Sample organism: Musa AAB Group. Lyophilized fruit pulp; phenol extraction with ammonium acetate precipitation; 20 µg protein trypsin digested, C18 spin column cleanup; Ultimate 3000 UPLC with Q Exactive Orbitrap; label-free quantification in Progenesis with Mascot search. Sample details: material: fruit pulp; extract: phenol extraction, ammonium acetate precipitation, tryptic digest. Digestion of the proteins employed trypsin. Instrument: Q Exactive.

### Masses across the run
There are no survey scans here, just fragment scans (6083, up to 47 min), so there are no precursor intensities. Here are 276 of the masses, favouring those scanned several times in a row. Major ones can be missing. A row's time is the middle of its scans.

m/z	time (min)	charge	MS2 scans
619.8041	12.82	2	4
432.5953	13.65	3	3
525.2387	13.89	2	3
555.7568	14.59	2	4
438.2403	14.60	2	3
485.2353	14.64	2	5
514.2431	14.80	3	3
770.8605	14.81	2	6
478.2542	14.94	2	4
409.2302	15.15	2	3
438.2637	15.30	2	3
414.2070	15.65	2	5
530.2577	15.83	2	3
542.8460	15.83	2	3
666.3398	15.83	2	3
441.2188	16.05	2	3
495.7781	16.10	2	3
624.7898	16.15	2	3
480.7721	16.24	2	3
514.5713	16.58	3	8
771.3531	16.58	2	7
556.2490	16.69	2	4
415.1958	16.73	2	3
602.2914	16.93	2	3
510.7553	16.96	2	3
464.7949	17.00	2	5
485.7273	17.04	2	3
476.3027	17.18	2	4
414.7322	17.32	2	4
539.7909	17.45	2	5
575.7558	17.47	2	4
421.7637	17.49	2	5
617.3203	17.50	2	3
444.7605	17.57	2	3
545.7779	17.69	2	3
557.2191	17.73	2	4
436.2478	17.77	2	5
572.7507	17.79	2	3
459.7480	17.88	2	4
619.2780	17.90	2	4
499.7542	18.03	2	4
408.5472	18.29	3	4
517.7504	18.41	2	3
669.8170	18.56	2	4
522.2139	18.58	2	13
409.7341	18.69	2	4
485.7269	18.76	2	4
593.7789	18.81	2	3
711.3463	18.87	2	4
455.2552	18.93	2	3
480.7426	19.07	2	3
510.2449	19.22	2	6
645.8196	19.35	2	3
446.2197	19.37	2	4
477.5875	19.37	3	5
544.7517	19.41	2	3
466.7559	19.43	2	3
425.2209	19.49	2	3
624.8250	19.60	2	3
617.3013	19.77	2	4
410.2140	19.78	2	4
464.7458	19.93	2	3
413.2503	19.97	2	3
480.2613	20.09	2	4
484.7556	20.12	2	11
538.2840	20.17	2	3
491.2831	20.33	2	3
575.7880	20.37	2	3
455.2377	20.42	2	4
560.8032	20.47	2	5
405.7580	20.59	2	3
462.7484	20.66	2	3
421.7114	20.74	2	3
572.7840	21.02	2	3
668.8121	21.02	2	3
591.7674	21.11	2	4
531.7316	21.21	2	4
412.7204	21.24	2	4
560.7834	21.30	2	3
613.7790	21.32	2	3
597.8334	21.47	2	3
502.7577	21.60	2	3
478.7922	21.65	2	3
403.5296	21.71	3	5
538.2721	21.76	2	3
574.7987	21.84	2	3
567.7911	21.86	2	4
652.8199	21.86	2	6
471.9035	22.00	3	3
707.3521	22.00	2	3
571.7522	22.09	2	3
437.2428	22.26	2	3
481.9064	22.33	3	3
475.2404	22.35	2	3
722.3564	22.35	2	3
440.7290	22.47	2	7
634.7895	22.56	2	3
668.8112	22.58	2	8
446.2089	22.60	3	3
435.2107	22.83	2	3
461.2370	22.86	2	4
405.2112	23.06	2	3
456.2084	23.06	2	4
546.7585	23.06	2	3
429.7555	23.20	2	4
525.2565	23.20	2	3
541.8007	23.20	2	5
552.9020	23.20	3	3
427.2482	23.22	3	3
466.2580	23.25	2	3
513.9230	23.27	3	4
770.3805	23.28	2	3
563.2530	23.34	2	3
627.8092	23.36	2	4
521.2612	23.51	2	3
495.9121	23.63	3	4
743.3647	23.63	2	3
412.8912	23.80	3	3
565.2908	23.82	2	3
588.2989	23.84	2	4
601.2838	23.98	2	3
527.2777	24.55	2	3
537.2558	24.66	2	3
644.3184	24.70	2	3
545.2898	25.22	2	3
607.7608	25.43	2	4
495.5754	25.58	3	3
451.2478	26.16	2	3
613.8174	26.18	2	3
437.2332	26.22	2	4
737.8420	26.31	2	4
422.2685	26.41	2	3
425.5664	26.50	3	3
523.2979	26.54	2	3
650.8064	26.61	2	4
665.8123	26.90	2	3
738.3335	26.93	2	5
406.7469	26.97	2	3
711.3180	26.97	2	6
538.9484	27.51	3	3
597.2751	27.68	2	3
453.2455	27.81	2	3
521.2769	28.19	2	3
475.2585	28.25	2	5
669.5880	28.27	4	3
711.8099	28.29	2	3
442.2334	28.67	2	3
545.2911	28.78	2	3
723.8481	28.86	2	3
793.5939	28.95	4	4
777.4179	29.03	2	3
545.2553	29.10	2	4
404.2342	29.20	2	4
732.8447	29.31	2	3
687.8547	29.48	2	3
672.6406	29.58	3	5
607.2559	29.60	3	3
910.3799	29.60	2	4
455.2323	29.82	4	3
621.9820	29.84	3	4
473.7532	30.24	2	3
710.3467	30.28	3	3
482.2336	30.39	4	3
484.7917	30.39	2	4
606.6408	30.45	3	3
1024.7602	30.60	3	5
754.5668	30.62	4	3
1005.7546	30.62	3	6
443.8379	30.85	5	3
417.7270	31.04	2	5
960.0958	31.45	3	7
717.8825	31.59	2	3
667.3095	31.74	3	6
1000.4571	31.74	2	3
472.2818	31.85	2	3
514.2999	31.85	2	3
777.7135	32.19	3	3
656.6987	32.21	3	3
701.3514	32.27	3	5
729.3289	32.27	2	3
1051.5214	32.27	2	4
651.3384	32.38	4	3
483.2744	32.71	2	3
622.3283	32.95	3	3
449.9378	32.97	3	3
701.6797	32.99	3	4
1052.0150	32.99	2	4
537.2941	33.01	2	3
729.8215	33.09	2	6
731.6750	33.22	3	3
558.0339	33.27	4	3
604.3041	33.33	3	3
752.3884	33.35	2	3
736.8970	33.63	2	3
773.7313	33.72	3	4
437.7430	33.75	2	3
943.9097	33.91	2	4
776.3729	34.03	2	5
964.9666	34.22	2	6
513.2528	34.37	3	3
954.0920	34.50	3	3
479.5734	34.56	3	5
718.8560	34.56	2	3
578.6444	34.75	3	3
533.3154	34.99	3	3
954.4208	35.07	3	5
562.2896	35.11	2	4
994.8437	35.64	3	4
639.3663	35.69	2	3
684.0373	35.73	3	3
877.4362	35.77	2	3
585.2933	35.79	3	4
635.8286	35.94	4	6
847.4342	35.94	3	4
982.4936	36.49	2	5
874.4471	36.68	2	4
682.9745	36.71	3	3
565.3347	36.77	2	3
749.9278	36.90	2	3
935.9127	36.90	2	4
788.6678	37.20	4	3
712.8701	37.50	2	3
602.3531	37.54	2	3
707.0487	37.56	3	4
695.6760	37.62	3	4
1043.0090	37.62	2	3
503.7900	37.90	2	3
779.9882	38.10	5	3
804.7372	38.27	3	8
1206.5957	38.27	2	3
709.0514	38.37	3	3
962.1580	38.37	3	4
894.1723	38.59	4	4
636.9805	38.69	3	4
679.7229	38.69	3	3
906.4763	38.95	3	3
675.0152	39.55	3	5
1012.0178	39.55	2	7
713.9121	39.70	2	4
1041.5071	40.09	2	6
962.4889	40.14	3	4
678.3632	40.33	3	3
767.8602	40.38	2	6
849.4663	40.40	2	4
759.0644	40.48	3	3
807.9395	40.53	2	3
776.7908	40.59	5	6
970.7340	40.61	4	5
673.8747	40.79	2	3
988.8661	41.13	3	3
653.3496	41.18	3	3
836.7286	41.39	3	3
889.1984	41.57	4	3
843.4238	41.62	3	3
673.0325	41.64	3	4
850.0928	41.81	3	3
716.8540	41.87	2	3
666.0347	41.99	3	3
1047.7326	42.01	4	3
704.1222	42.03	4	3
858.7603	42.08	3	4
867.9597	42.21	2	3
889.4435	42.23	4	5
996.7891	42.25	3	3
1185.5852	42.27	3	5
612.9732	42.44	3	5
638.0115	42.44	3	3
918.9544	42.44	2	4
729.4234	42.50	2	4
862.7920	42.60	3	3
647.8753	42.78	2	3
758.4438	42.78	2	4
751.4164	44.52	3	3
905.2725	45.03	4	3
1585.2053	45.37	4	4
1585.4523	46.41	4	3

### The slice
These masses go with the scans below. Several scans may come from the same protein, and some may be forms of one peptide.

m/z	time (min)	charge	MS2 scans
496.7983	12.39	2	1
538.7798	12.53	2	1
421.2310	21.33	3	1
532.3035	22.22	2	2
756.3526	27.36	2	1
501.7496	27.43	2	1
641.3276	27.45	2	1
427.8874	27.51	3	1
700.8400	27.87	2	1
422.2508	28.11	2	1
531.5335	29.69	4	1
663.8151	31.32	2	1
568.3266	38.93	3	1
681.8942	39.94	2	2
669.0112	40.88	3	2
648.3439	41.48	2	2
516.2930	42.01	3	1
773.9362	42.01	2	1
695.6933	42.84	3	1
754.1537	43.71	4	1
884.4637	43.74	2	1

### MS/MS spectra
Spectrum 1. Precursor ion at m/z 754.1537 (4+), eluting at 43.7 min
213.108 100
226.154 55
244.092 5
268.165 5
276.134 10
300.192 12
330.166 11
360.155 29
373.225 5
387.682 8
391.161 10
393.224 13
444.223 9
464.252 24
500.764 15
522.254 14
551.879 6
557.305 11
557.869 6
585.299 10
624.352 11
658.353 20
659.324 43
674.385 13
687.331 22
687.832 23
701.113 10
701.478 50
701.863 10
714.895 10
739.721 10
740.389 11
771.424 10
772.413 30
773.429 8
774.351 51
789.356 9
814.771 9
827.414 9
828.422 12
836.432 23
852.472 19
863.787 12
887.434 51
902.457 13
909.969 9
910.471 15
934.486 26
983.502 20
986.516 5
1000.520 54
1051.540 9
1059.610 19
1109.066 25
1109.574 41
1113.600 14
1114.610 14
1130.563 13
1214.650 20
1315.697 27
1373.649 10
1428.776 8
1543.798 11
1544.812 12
Candidate: VIPDFPKPGIMFQDITTLLLDHEAFR - 99%
Protein: adenine phosphoribosyltransferase (GSMUA_253900.1, A0A804IZR3, Musa acuminata)
Ions assigned:
- y3, 393.224
- y5, 659.324
- y5++, 330.166
- y6, 774.351
- y6++, 387.682
- y7, 887.434
- y7++, 444.223
- y8, 1000.520
- y8++, 500.764
- y9, 1113.600
- y9++, 557.305
- y10, 1214.650
- y11, 1315.697
- y11++, 658.353
- y12, 1428.776
- y12++, 714.895
- y13, 1543.798
- y13++, 772.413
- y14++, 836.432
- y15++, 909.969
- y19++, 1109.066
- y19+++, 739.721
- y21+++, 814.771
- y22+++, 863.787
- y24+++, 934.486
- y24++++, 701.113
- y8-NH3, 983.502
- y18-H2O++, 1051.540
- internal PK, 226.154
- internal QD, 244.092
- internal PGI, 268.165
- internal FQ, 276.134
- internal PDF, 360.155
- internal FPK, 373.225
- internal FQD, 391.161
- internal PDFPK, 585.299
- internal PKPGIM, 624.352
- y15++ M+1, 910.471
- y19++ M+1, 1109.574
- y9 M+1, 1114.610
- y13 M+1, 1544.812

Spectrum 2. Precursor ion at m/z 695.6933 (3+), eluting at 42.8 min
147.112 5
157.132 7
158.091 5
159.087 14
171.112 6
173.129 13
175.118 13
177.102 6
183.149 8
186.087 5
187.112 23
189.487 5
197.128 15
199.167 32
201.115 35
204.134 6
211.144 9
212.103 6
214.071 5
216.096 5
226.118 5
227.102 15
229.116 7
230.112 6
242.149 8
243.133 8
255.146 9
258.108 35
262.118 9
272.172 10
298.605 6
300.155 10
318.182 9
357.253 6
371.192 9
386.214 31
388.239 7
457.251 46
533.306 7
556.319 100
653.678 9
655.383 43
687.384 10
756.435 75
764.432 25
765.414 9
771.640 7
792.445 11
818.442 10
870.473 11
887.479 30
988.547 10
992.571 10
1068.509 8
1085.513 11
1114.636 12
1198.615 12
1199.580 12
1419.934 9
Candidate: AGELSAAELENLMTVVANPR - 70%; alternatively AGEISAAELENLMTVVANPR - 30%
Protein: Cysteine synthase (MUK42_29405, A0A9E7FJH5, Musa troglodytarum)
Ions assigned, assuming the first:
- y1, 175.118
- y2, 272.172
- y3, 386.214
- y4, 457.251
- y5, 556.319
- y6, 655.383
- y7, 756.435
- y8, 887.479
- b3, 258.108
- b4, 371.192
- b11, 1085.513
- y1-NH3, 158.091
- y2-NH3, 255.146
- a3, 230.112
- internal VA, 171.112
- internal AN, 186.087
- internal NP, 212.103
- internal EL, 243.133
- internal GEL, 300.155

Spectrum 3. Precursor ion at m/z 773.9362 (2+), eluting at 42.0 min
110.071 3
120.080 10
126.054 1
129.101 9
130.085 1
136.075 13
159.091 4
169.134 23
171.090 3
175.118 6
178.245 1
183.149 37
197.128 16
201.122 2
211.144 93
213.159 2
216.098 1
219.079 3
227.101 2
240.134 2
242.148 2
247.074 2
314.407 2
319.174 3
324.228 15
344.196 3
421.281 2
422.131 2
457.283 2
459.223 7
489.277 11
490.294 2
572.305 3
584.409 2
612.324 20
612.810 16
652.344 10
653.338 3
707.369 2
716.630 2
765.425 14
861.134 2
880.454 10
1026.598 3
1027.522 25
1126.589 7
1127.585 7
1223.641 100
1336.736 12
Candidate: IPIPVFDLYGIGSR - 99%
Protein: (wild Malaysian banana) hypothetical protein (GSMUA_216910.1, A0A804IBV4, Musa acuminata)
Ions assigned:
- y1, 175.118
- y3, 319.174
- y5, 489.277
- y6, 652.344
- y7, 765.425
- y8, 880.454
- y9, 1027.522
- y10, 1126.589
- y11, 1223.641
- y11++, 612.324
- y12, 1336.736
- b2, 211.144
- b3, 324.228
- b4, 421.281
- a2, 183.149
- internal PV-CO, 169.134
- internal PV, 197.128
- internal PVF, 344.196
- internal IPVF, 457.283
- internal PVFD, 459.223
- internal PVFDL, 572.305
- immonium F, 120.080
- immonium Y, 136.075
- y10 M+1, 1127.585

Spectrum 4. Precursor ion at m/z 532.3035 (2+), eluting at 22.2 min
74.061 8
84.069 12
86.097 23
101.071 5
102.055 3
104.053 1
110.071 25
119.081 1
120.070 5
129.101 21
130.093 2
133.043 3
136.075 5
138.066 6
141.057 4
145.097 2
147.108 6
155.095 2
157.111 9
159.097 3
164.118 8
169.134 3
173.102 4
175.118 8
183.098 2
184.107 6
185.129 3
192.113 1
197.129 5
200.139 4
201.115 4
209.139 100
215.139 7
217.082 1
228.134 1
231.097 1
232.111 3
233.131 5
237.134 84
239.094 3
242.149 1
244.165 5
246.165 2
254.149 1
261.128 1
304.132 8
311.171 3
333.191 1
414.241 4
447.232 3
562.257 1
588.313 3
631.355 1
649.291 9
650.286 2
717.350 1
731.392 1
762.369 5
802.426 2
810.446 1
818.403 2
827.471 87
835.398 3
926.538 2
Candidate: HVPVNIAGTR - 98%
Protein: 4-hydroxy-4-methyl-2-oxoglutarate aldolase (GSMUA_217700.1, A0A804IC88, Musa acuminata)
Ions assigned:
- y1, 175.118
- y3, 333.191
- y6, 631.355
- y8, 827.471
- y8++, 414.241
- y9, 926.538
- b2, 237.134
- y8-NH3, 810.446
- a2, 209.139
- internal VP-CO, 169.134
- internal IA, 185.129
- internal VP, 197.129
- internal NI-CO, 200.139
- internal NI, 228.134
- internal IAG, 242.149
- internal PVN, 311.171
- immonium T, 74.061
- immonium L/I, 86.097
- immonium H, 110.071

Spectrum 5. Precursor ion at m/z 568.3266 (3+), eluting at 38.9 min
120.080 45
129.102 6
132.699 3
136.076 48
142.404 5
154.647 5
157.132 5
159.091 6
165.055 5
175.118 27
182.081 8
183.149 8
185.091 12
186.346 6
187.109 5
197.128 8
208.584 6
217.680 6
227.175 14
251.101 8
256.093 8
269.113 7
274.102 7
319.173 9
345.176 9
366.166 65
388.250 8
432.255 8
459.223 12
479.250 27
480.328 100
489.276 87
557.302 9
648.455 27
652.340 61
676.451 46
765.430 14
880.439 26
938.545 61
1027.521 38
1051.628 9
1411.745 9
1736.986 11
Relative to scan 3, this peptide measures about 156.10 Da heavier. Shared peaks include scan 3's y1, y3, y5, y6, y7 and y9. Moved by the same mass: that scan's b3 to 480.328 (b4 here).
Candidate: RIPIPVFDLYGIGSR - 99%
Protein: (wild Malaysian banana) hypothetical protein (GSMUA_216910.1, A0A804IBV4, Musa acuminata)
Ions assigned:
- y1, 175.118
- y3, 319.173
- y4, 432.255
- y5, 489.276
- y6, 652.340
- y7, 765.430
- y9, 1027.521
- b4, 480.328
- b6, 676.451
- b8, 938.545
- b9, 1051.628
- a6, 648.455
- internal PV, 197.128
- internal PVFD, 459.223
- immonium F, 120.080
- immonium Y, 136.076

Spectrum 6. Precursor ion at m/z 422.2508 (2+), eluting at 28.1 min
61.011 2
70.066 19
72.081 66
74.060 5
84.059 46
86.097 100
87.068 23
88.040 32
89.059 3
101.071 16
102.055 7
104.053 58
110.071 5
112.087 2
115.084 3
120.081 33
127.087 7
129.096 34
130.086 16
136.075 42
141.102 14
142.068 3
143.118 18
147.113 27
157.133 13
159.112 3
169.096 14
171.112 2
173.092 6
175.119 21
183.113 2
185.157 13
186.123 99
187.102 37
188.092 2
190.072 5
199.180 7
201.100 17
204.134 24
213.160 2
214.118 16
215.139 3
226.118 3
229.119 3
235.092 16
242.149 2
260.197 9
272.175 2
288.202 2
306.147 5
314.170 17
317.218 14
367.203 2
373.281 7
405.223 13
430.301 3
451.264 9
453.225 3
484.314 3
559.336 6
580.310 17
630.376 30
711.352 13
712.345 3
Candidate: NVAELIGK - 99%
Protein: Cysteine synthase (MUK42_29405, A0A9E7FJH5, Musa troglodytarum)
Ions assigned:
- y1, 147.113
- y2, 204.134
- y3, 317.218
- y4, 430.301
- y6, 630.376
- b2, 214.118
- y1-NH3, 130.086
- a2, 186.123
- internal AEL, 314.170
- immonium V, 72.081
- immonium L/I, 86.097
- immonium E, 102.055

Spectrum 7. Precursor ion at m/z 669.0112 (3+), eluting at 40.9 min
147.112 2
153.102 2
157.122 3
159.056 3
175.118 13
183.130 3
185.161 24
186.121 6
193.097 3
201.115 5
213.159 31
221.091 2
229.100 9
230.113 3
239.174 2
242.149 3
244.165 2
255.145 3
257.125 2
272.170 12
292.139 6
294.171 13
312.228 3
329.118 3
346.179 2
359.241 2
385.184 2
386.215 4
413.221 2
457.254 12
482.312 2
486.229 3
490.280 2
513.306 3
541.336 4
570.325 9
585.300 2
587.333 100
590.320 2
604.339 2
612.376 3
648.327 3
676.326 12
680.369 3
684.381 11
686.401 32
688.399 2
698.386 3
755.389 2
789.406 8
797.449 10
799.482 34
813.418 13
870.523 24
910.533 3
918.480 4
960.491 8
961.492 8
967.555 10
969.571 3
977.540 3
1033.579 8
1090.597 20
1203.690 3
Candidate: TPNSYILQQFENLANPR - 99%
Protein: a variant or close relative of Cysteine synthase (MUK42_29405, A0A9E7FJH5, Musa troglodytarum)
Ions assigned:
- y1, 175.118
- y2, 272.170
- y3, 386.215
- y4, 457.254
- y5, 570.325
- y6, 684.381
- y7, 813.418
- y8, 960.491
- b6, 676.326
- b7, 789.406
- y2-NH3, 255.145
- y8 M+1, 961.492

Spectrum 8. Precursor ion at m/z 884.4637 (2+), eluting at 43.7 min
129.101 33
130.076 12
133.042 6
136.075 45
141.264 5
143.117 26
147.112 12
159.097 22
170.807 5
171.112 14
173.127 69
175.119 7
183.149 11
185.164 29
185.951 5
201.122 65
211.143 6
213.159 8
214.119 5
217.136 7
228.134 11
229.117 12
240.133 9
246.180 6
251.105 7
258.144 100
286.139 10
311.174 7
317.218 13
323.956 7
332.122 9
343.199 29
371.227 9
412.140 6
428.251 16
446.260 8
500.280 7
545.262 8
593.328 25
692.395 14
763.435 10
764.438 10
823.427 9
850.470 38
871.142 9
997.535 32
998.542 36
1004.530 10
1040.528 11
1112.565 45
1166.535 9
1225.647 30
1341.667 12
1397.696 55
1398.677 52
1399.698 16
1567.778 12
Candidate: SLGLGDLDFSAVFEAVK - 99%
Protein: (wild Malaysian banana) hypothetical protein (GSMUA_90360.1, A0A804KC70, Musa acuminata)
Ions assigned:
- y1, 147.112
- y2, 246.180
- y3, 317.218
- y4, 446.260
- y5, 593.328
- y6, 692.395
- y7, 763.435
- y8, 850.470
- y9, 997.535
- y10, 1112.565
- y11, 1225.647
- y13, 1397.696
- y15, 1567.778
- b2, 201.122
- b3, 258.144
- b4, 371.227
- b5, 428.251
- y1-H2O, 129.101
- b3-H2O, 240.133
- a2, 173.127
- internal LG-CO, 143.117
- internal LG, 171.112
- internal GLG, 228.134
- internal DL, 229.117
- internal LGD, 286.139
- y9 M+1, 998.542

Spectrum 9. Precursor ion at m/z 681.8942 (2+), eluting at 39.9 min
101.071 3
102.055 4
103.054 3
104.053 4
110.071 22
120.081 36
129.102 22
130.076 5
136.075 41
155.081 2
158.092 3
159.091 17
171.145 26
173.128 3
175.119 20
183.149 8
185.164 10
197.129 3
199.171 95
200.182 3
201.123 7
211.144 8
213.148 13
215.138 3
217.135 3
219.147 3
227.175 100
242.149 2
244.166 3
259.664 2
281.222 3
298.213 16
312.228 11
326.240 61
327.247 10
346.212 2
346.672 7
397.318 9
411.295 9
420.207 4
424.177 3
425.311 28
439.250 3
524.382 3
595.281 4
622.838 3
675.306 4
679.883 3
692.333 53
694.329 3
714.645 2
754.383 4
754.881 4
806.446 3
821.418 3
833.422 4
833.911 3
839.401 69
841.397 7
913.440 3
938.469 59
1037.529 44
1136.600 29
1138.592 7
Candidate: LIVVVFPSFGER - 99%
Protein: Cysteine synthase (MUK42_29405, A0A9E7FJH5, Musa troglodytarum)
Ions assigned:
- y1, 175.119
- y5, 595.281
- y6, 692.333
- y6++, 346.672
- y7, 839.401
- y7++, 420.207
- y8, 938.469
- y9, 1037.529
- y10, 1136.600
- b2, 227.175
- b3, 326.240
- b4, 425.311
- b5, 524.382
- y1-NH3, 158.092
- y6-NH3, 675.306
- a4, 397.318
- internal VVV, 298.213
- internal IVV, 312.228
- internal VVF, 346.212
- internal IVVV, 411.295
- immonium E, 102.055
- immonium F, 120.081

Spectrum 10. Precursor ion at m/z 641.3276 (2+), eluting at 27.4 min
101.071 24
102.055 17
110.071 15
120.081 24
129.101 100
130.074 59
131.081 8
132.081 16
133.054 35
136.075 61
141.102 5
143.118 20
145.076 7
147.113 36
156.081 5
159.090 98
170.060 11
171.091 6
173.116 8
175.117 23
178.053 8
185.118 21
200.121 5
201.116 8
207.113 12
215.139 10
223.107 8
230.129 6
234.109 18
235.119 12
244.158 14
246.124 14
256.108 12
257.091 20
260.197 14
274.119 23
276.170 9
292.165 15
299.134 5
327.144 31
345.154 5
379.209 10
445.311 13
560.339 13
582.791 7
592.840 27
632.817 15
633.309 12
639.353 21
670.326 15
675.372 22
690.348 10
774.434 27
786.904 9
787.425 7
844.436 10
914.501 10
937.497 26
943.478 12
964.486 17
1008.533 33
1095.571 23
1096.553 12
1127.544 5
Candidate: WSAYVDDGKIK - 99%
Protein: Glutaredoxin-dependent peroxiredoxin (GSMUA_342900.1, A0A804K4M4, Musa acuminata)
Ions assigned:
- y1, 147.113
- y2, 260.197
- y4, 445.311
- y5, 560.339
- y6, 675.372
- y7, 774.434
- y8, 937.497
- y9, 1008.533
- y10, 1095.571
- b2, 274.119
- b3, 345.154
- y1-H2O, 129.101
- y7-NH3++, 379.209
- b2-H2O, 256.108
- b3-H2O, 327.144
- a2, 246.124
- p-NH3++, 632.817
- immonium Y, 136.075
- immonium W, 159.090

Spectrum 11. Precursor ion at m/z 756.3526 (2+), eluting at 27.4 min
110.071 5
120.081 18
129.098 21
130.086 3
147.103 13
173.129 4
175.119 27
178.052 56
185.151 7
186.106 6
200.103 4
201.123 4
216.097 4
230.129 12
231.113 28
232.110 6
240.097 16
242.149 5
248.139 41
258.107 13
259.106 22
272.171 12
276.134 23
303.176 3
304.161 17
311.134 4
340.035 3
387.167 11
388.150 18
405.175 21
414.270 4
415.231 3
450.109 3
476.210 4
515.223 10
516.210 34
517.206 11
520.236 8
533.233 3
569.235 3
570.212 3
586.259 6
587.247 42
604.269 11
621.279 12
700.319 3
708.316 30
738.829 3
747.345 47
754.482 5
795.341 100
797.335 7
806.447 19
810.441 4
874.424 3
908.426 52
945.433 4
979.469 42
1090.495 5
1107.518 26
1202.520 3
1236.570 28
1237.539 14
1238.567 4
Candidate: QFEQALSSTSEER - 99%
Protein: Dienelactone hydrolase domain-containing protein (A0A804KK96, Musa acuminata)
Ions assigned:
- y1, 175.119
- y2, 304.161
- y4, 520.236
- y5, 621.279
- y6, 708.316
- y7, 795.341
- y8, 908.426
- y9, 979.469
- y10, 1107.518
- y11, 1236.570
- b2, 276.134
- b3, 405.175
- b4, 533.233
- b5, 604.269
- y10-NH3, 1090.495
- b2-NH3, 259.106
- b3-H2O, 387.167
- b3-NH3, 388.150
- b4-H2O, 515.223
- b4-NH3, 516.210
- b5-H2O, 586.259
- b5-NH3, 587.247
- b6-NH3, 700.319
- a2, 248.139
- p-H2O++, 747.345
- internal LS-CO, 173.129
- internal QA, 200.103
- internal LS, 201.123
- internal EQ-H2O, 240.097
- internal EQ, 258.107
- internal FEQA, 476.210
- immonium F, 120.081

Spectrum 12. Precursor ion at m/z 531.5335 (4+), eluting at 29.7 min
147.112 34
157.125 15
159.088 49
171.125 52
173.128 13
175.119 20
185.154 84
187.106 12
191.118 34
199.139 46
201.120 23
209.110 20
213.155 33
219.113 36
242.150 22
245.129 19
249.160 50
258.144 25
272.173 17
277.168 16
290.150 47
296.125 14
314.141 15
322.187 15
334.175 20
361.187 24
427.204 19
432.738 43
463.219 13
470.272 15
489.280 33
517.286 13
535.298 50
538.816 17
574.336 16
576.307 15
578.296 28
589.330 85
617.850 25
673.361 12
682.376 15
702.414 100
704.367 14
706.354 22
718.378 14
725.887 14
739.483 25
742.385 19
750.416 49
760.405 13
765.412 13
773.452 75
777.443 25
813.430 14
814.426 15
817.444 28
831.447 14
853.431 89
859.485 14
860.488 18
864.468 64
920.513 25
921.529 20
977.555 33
Candidate: LYGIEPSESAVLSGGKPGPHK - 99%
Protein: a variant or close relative of Cysteine synthase (MUK42_29405, A0A9E7FJH5, Musa troglodytarum)
Ions assigned:
- y1, 147.112
- y3++, 191.118
- y5, 535.298
- y8, 777.443
- y9, 864.468
- y9++, 432.738
- y10, 977.555
- y10++, 489.280
- y11++, 538.816
- y12++, 574.336
- y13++, 617.850
- y14++, 682.376
- y15++, 725.887
- b3, 334.175
- b5, 576.307
- b6, 673.361
- y8-NH3, 760.405
- y16-H2O++, 765.412
- b7-H2O, 742.385
- a2, 249.160
- internal SAV, 258.144
- internal YGIE, 463.219

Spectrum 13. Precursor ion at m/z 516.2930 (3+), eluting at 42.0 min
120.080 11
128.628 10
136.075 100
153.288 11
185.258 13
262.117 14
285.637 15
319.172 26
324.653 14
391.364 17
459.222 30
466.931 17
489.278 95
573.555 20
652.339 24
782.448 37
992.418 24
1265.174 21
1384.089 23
The same neutral mass as scan 3, at another charge and at about the same time. Shared peaks include scan 3's y3, y5 and y6.
Candidate: IPIPVFDLYGIGSR - 90%
Protein: (wild Malaysian banana) hypothetical protein (GSMUA_216910.1, A0A804IBV4, Musa acuminata)
Ions assigned:
- y3, 319.172
- y5, 489.278
- y6, 652.339
- b7, 782.448
- internal PVFD, 459.222
- immonium F, 120.080
- immonium Y, 136.075

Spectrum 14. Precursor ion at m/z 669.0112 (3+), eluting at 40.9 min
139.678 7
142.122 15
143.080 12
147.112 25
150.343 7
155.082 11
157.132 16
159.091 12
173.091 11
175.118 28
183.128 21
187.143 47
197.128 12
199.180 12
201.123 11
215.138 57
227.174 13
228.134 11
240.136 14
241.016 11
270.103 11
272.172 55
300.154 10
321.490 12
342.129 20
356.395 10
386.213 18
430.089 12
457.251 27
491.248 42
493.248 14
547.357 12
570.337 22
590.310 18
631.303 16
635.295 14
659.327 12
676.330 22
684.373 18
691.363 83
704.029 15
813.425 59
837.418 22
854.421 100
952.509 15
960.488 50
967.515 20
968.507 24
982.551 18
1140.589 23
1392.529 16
Same precursor as scan 7 and at about the same time. Recurring here: that scan's y1, y2, y3, y4, y5, y6, y7 and y8.
Candidate: TPNSYILQQFENLANPR - 99%
Protein: a variant or close relative of Cysteine synthase (MUK42_29405, A0A9E7FJH5, Musa troglodytarum)
Ions assigned:
- y1, 175.118
- y2, 272.172
- y3, 386.213
- y4, 457.251
- y5, 570.337
- y6, 684.373
- y7, 813.425
- y8, 960.488
- b6, 676.330

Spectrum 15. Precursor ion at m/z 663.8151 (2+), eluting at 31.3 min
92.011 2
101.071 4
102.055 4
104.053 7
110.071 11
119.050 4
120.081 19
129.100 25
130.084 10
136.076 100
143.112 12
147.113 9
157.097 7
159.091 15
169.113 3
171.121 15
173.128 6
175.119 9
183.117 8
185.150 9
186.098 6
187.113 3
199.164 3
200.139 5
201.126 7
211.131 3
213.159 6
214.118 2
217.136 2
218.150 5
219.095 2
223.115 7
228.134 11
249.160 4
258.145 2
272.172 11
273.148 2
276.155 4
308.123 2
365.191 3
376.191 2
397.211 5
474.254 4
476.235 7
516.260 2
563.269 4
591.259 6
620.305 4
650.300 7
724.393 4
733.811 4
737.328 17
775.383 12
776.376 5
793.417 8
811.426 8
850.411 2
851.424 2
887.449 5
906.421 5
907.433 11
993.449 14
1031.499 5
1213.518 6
Candidate: IGYSMIADAEEK - 99%
Protein: Cysteine synthase (MUK42_29405, A0A9E7FJH5, Musa troglodytarum)
Ions assigned:
- y1, 147.113
- y2, 276.155
- y4, 476.235
- y5, 591.259
- y7, 775.383
- y8, 906.421
- y9, 993.449
- y2-H2O, 258.145
- internal GYS, 308.123
- immonium E, 102.055
- immonium M, 104.053
- immonium Y, 136.076

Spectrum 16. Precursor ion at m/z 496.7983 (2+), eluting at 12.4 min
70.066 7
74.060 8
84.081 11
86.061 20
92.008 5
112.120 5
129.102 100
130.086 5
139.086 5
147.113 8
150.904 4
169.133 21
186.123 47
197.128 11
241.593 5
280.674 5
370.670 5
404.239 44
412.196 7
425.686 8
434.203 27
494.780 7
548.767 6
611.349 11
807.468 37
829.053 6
Candidate: unknown

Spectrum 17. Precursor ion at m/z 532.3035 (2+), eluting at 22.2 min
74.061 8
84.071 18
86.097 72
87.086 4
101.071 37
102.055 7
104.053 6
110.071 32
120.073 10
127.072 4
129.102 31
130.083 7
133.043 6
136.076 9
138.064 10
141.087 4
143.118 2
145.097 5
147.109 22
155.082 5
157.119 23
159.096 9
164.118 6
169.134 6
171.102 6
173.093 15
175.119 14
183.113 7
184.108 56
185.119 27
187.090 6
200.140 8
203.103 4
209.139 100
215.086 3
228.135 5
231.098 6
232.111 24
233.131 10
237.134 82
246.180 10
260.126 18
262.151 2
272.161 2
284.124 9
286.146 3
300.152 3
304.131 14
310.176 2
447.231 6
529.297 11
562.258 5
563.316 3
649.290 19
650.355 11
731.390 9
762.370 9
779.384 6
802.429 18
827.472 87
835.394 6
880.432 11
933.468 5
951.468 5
The same precursor as scan 4 and at about the same time. Recurring here: scan 4's b2, y1 and y8.
Candidate: HVPVNIAGTR - 60%
Protein: 4-hydroxy-4-methyl-2-oxoglutarate aldolase (GSMUA_217700.1, A0A804IC88, Musa acuminata), if the peptide is right
Ions assigned:
- y1, 175.119
- y8, 827.472
- b2, 237.134
- b5-H2O, 529.297
- a2, 209.139
- internal NI-CO, 200.140
- internal NI, 228.135
- immonium T, 74.061
- immonium L/I, 86.097
- immonium H, 110.071
Probably co-isolated: IATESTLSSR [z=2] - y2 262.151, y5 563.316, y7 779.384, y8 880.432, y9 951.468

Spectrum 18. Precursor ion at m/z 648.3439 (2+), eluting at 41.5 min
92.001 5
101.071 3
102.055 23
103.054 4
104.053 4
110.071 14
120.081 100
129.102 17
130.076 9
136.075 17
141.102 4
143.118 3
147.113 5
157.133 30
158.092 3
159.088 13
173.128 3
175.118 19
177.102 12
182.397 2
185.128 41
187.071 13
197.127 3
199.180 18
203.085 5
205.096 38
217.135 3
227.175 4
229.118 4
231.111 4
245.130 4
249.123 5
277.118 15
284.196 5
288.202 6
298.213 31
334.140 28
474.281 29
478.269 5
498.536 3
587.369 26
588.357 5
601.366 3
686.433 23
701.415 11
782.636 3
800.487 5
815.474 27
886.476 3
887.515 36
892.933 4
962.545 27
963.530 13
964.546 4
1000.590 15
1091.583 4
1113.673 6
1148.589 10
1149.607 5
Candidate: FGEFEVIWLR - 99%
Protein: Cysteine synthase (MUK42_03122, A0A9E7HRY5, Musa troglodytarum)
Ions assigned:
- y1, 175.118
- y2, 288.202
- y3, 474.281
- y4, 587.369
- y5, 686.433
- y6, 815.474
- y7, 962.545
- y8, 1091.583
- b2, 205.096
- b3, 334.140
- y1-NH3, 158.092
- a2, 177.102
- internal GE, 187.071
- internal EV, 229.118
- internal EF-CO, 249.123
- internal EF, 277.118
- immonium E, 102.055
- immonium F, 120.081

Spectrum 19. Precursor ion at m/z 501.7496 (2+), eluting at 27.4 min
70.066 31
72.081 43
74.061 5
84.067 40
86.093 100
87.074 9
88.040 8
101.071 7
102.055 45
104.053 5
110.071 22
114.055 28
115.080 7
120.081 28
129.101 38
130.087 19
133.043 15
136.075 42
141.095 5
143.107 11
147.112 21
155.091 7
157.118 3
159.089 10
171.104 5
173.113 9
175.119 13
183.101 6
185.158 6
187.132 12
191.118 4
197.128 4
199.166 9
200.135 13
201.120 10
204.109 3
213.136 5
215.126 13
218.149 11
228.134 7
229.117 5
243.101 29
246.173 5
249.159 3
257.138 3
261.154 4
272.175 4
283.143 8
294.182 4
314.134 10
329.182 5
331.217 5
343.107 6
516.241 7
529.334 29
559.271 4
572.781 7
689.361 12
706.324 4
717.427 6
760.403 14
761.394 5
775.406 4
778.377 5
Candidate: [+42.0106]-AEAC[+57.0215]PTIAK - 99%
Protein: Cysteine synthase (MUK42_29405, A0A9E7FJH5, Musa troglodytarum)
Ions assigned:
- y1, 147.112
- y2, 218.149
- y5, 529.334
- y6, 689.361
- y7, 760.403
- b1, 114.055
- b2, 243.101
- b3, 314.134
- y1-H2O, 129.101
- y1-NH3, 130.087
- y2-NH3, 201.120
- immonium P, 70.066
- immonium T, 74.061
- immonium E, 102.055
- immonium C(cam), 133.043

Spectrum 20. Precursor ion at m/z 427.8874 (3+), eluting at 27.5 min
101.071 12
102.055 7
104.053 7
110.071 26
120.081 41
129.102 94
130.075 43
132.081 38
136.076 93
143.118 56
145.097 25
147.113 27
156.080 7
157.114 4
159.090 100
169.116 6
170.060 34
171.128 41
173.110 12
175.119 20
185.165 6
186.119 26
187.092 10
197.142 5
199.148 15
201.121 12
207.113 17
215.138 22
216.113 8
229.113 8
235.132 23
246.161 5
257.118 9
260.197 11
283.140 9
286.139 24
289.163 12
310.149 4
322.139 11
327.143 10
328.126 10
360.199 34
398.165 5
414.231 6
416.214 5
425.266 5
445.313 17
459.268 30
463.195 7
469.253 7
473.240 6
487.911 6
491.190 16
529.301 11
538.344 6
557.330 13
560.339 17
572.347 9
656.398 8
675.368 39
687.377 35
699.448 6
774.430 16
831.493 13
Same neutral mass as scan 10, in a different charge state and at about the same time. The peaks in common include scan 10's y1, y2, y4, y5, y6 and y7.
Candidate: WSAYVDDGKIK - 99%
Protein: Glutaredoxin-dependent peroxiredoxin (GSMUA_342900.1, A0A804K4M4, Musa acuminata)
Ions assigned:
- y1, 147.113
- y2, 260.197
- y4, 445.313
- y5, 560.339
- y6, 675.368
- y7, 774.430
- y8++, 469.253
- y1-H2O, 129.102
- b3-H2O, 327.143
- internal SAY, 322.139
- internal DGKI, 414.231
- immonium Y, 136.076
- immonium W, 159.090

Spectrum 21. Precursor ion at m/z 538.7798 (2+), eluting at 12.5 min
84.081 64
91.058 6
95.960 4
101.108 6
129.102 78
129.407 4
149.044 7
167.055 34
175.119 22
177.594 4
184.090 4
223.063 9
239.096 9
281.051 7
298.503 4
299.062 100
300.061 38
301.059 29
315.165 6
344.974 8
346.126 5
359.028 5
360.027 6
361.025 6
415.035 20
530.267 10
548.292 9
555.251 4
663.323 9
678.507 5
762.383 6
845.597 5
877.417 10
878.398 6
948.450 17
Candidate: KADVDMNKR - 99%
Protein: Cysteine synthase (MUK42_29405, A0A9E7FJH5, Musa troglodytarum)
Ions assigned:
- y1, 175.119
- y4, 548.292
- y5, 663.323
- y6, 762.383
- y7, 877.417
- y8, 948.450
- b3, 315.165
- a1, 101.108
- p-NH3++, 530.267
- immonium K-NH3, 84.081

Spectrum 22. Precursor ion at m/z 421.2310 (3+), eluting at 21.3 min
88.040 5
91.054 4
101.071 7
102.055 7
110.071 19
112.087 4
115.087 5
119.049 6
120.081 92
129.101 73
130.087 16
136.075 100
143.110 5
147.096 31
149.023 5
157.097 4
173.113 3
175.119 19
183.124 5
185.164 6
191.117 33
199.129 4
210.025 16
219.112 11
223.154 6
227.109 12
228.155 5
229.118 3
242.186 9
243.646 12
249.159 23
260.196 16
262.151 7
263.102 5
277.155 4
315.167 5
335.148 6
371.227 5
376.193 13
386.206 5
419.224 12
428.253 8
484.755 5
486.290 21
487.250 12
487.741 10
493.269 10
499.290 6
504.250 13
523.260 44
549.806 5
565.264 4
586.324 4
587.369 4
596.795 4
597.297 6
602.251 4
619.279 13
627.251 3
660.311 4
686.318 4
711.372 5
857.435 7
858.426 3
Candidate: YLKEQNPEIK - 99%
Protein: Cysteine synthase (MUK42_29405, A0A9E7FJH5, Musa troglodytarum)
Ions assigned:
- y2, 260.196
- y4, 486.290
- y4++, 243.646
- y7, 857.435
- y8++, 493.269
- y9++, 549.806
- b2, 277.155
- y1-H2O, 129.101
- y1-NH3, 130.087
- y2-H2O, 242.186
- y3-H2O, 371.227
- y6-NH3, 711.372
- y8-NH3++, 484.755
- a2, 249.159
- internal KEQ, 386.206
- internal LKEQ, 499.290
- immonium Q, 101.071
- immonium E, 102.055
- immonium Y, 136.075

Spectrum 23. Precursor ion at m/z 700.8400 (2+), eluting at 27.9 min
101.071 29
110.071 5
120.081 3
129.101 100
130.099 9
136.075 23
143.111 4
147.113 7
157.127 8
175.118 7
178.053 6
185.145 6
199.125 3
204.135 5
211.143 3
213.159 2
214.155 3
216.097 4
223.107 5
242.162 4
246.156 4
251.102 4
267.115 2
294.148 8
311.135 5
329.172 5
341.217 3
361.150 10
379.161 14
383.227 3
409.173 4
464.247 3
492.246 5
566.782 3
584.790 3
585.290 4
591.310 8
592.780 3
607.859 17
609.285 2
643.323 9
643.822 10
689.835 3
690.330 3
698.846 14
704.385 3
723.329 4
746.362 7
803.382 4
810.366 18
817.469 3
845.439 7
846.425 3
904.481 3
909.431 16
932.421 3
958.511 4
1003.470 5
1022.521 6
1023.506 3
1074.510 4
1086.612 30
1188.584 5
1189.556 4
Candidate: YSQIVSNSLDM[+15.9949]K - 99%
Protein: a variant or close relative of Cysteine synthase (MUK42_29405, A0A9E7FJH5, Musa troglodytarum)
Ions assigned:
- y1, 147.113
- y2, 294.148
- y3, 409.173
- y5, 609.285
- y6, 723.329
- y7, 810.366
- y8, 909.431
- y9, 1022.521
- b2, 251.102
- b3, 379.161
- b4, 492.246
- b5, 591.310
- y1-H2O, 129.101
- y7-CH4SO, 746.362
- y8-CH4SO, 845.439
- y10-H2O++, 566.782
- b3-H2O, 361.150
- a2, 223.107
- a4, 464.247
- internal QIV, 341.217
- immonium Q, 101.071
- immonium Y, 136.075

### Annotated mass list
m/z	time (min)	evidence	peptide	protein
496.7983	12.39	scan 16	not assigned	-
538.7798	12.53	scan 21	KADVDMNKR	Cysteine synthase (A0A9E7FJH5)
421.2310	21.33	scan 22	YLKEQNPEIK	Cysteine synthase (A0A9E7FJH5)
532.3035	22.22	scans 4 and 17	HVPVNIAGTR	4-hydroxy-4-methyl-2-oxoglutarate aldolase (A0A804IC88)
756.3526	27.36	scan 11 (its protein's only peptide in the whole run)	QFEQALSSTSEER	Dienelactone hydrolase domain-containing protein (A0A804KK96) (rests on one peptide)
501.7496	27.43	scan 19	[+42.0106]-AEAC[+57.0215]PTIAK	Cysteine synthase (A0A9E7FJH5)
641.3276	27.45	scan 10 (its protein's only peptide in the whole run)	WSAYVDDGKIK	Glutaredoxin-dependent peroxiredoxin (A0A804K4M4) (rests on one peptide)
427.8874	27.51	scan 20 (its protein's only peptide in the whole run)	WSAYVDDGKIK	Glutaredoxin-dependent peroxiredoxin (A0A804K4M4) (rests on one peptide)
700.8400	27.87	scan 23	YSQIVSNSLDM[+15.9949]K	a variant or close relative of Cysteine synthase (A0A9E7FJH5)
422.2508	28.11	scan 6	NVAELIGK	Cysteine synthase (A0A9E7FJH5)
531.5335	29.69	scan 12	LYGIEPSESAVLSGGKPGPHK	a variant or close relative of Cysteine synthase (A0A9E7FJH5)
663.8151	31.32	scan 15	IGYSMIADAEEK	Cysteine synthase (A0A9E7FJH5)
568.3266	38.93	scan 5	RIPIPVFDLYGIGSR	(wild Malaysian banana) hypothetical protein (A0A804IBV4)
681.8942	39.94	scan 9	LIVVVFPSFGER	Cysteine synthase (A0A9E7FJH5)
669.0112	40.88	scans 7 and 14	TPNSYILQQFENLANPR	a variant or close relative of Cysteine synthase (A0A9E7FJH5)
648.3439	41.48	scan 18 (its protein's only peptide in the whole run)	FGEFEVIWLR	Cysteine synthase (A0A9E7HRY5) (rests on one peptide)
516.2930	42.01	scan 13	IPIPVFDLYGIGSR	(wild Malaysian banana) hypothetical protein (A0A804IBV4)
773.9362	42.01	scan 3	IPIPVFDLYGIGSR	(wild Malaysian banana) hypothetical protein (A0A804IBV4)
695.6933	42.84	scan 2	AGELSAAELENLMTVVANPR (I or L uncertain)	Cysteine synthase (A0A9E7FJH5)
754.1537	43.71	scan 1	VIPDFPKPGIMFQDITTLLLDHEAFR	adenine phosphoribosyltransferase (A0A804IZR3)
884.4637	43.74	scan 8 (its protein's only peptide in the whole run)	SLGLGDLDFSAVFEAVK	(wild Malaysian banana) hypothetical protein (A0A804KC70) (rests on one peptide)

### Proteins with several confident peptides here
- Scans 2, 6, 7, 9, 12, 14, 15, 19, 21, 22 and 23: 10 peptides of Cysteine synthase (MUK42_29405, A0A9E7FJH5, Musa troglodytarum) or of its close relatives.
- Scans 3, 5 and 13: 2 peptides of (wild Malaysian banana) hypothetical protein (GSMUA_216910.1, A0A804IBV4, Musa acuminata). These scans cover residues 162-176 of its 287 residues.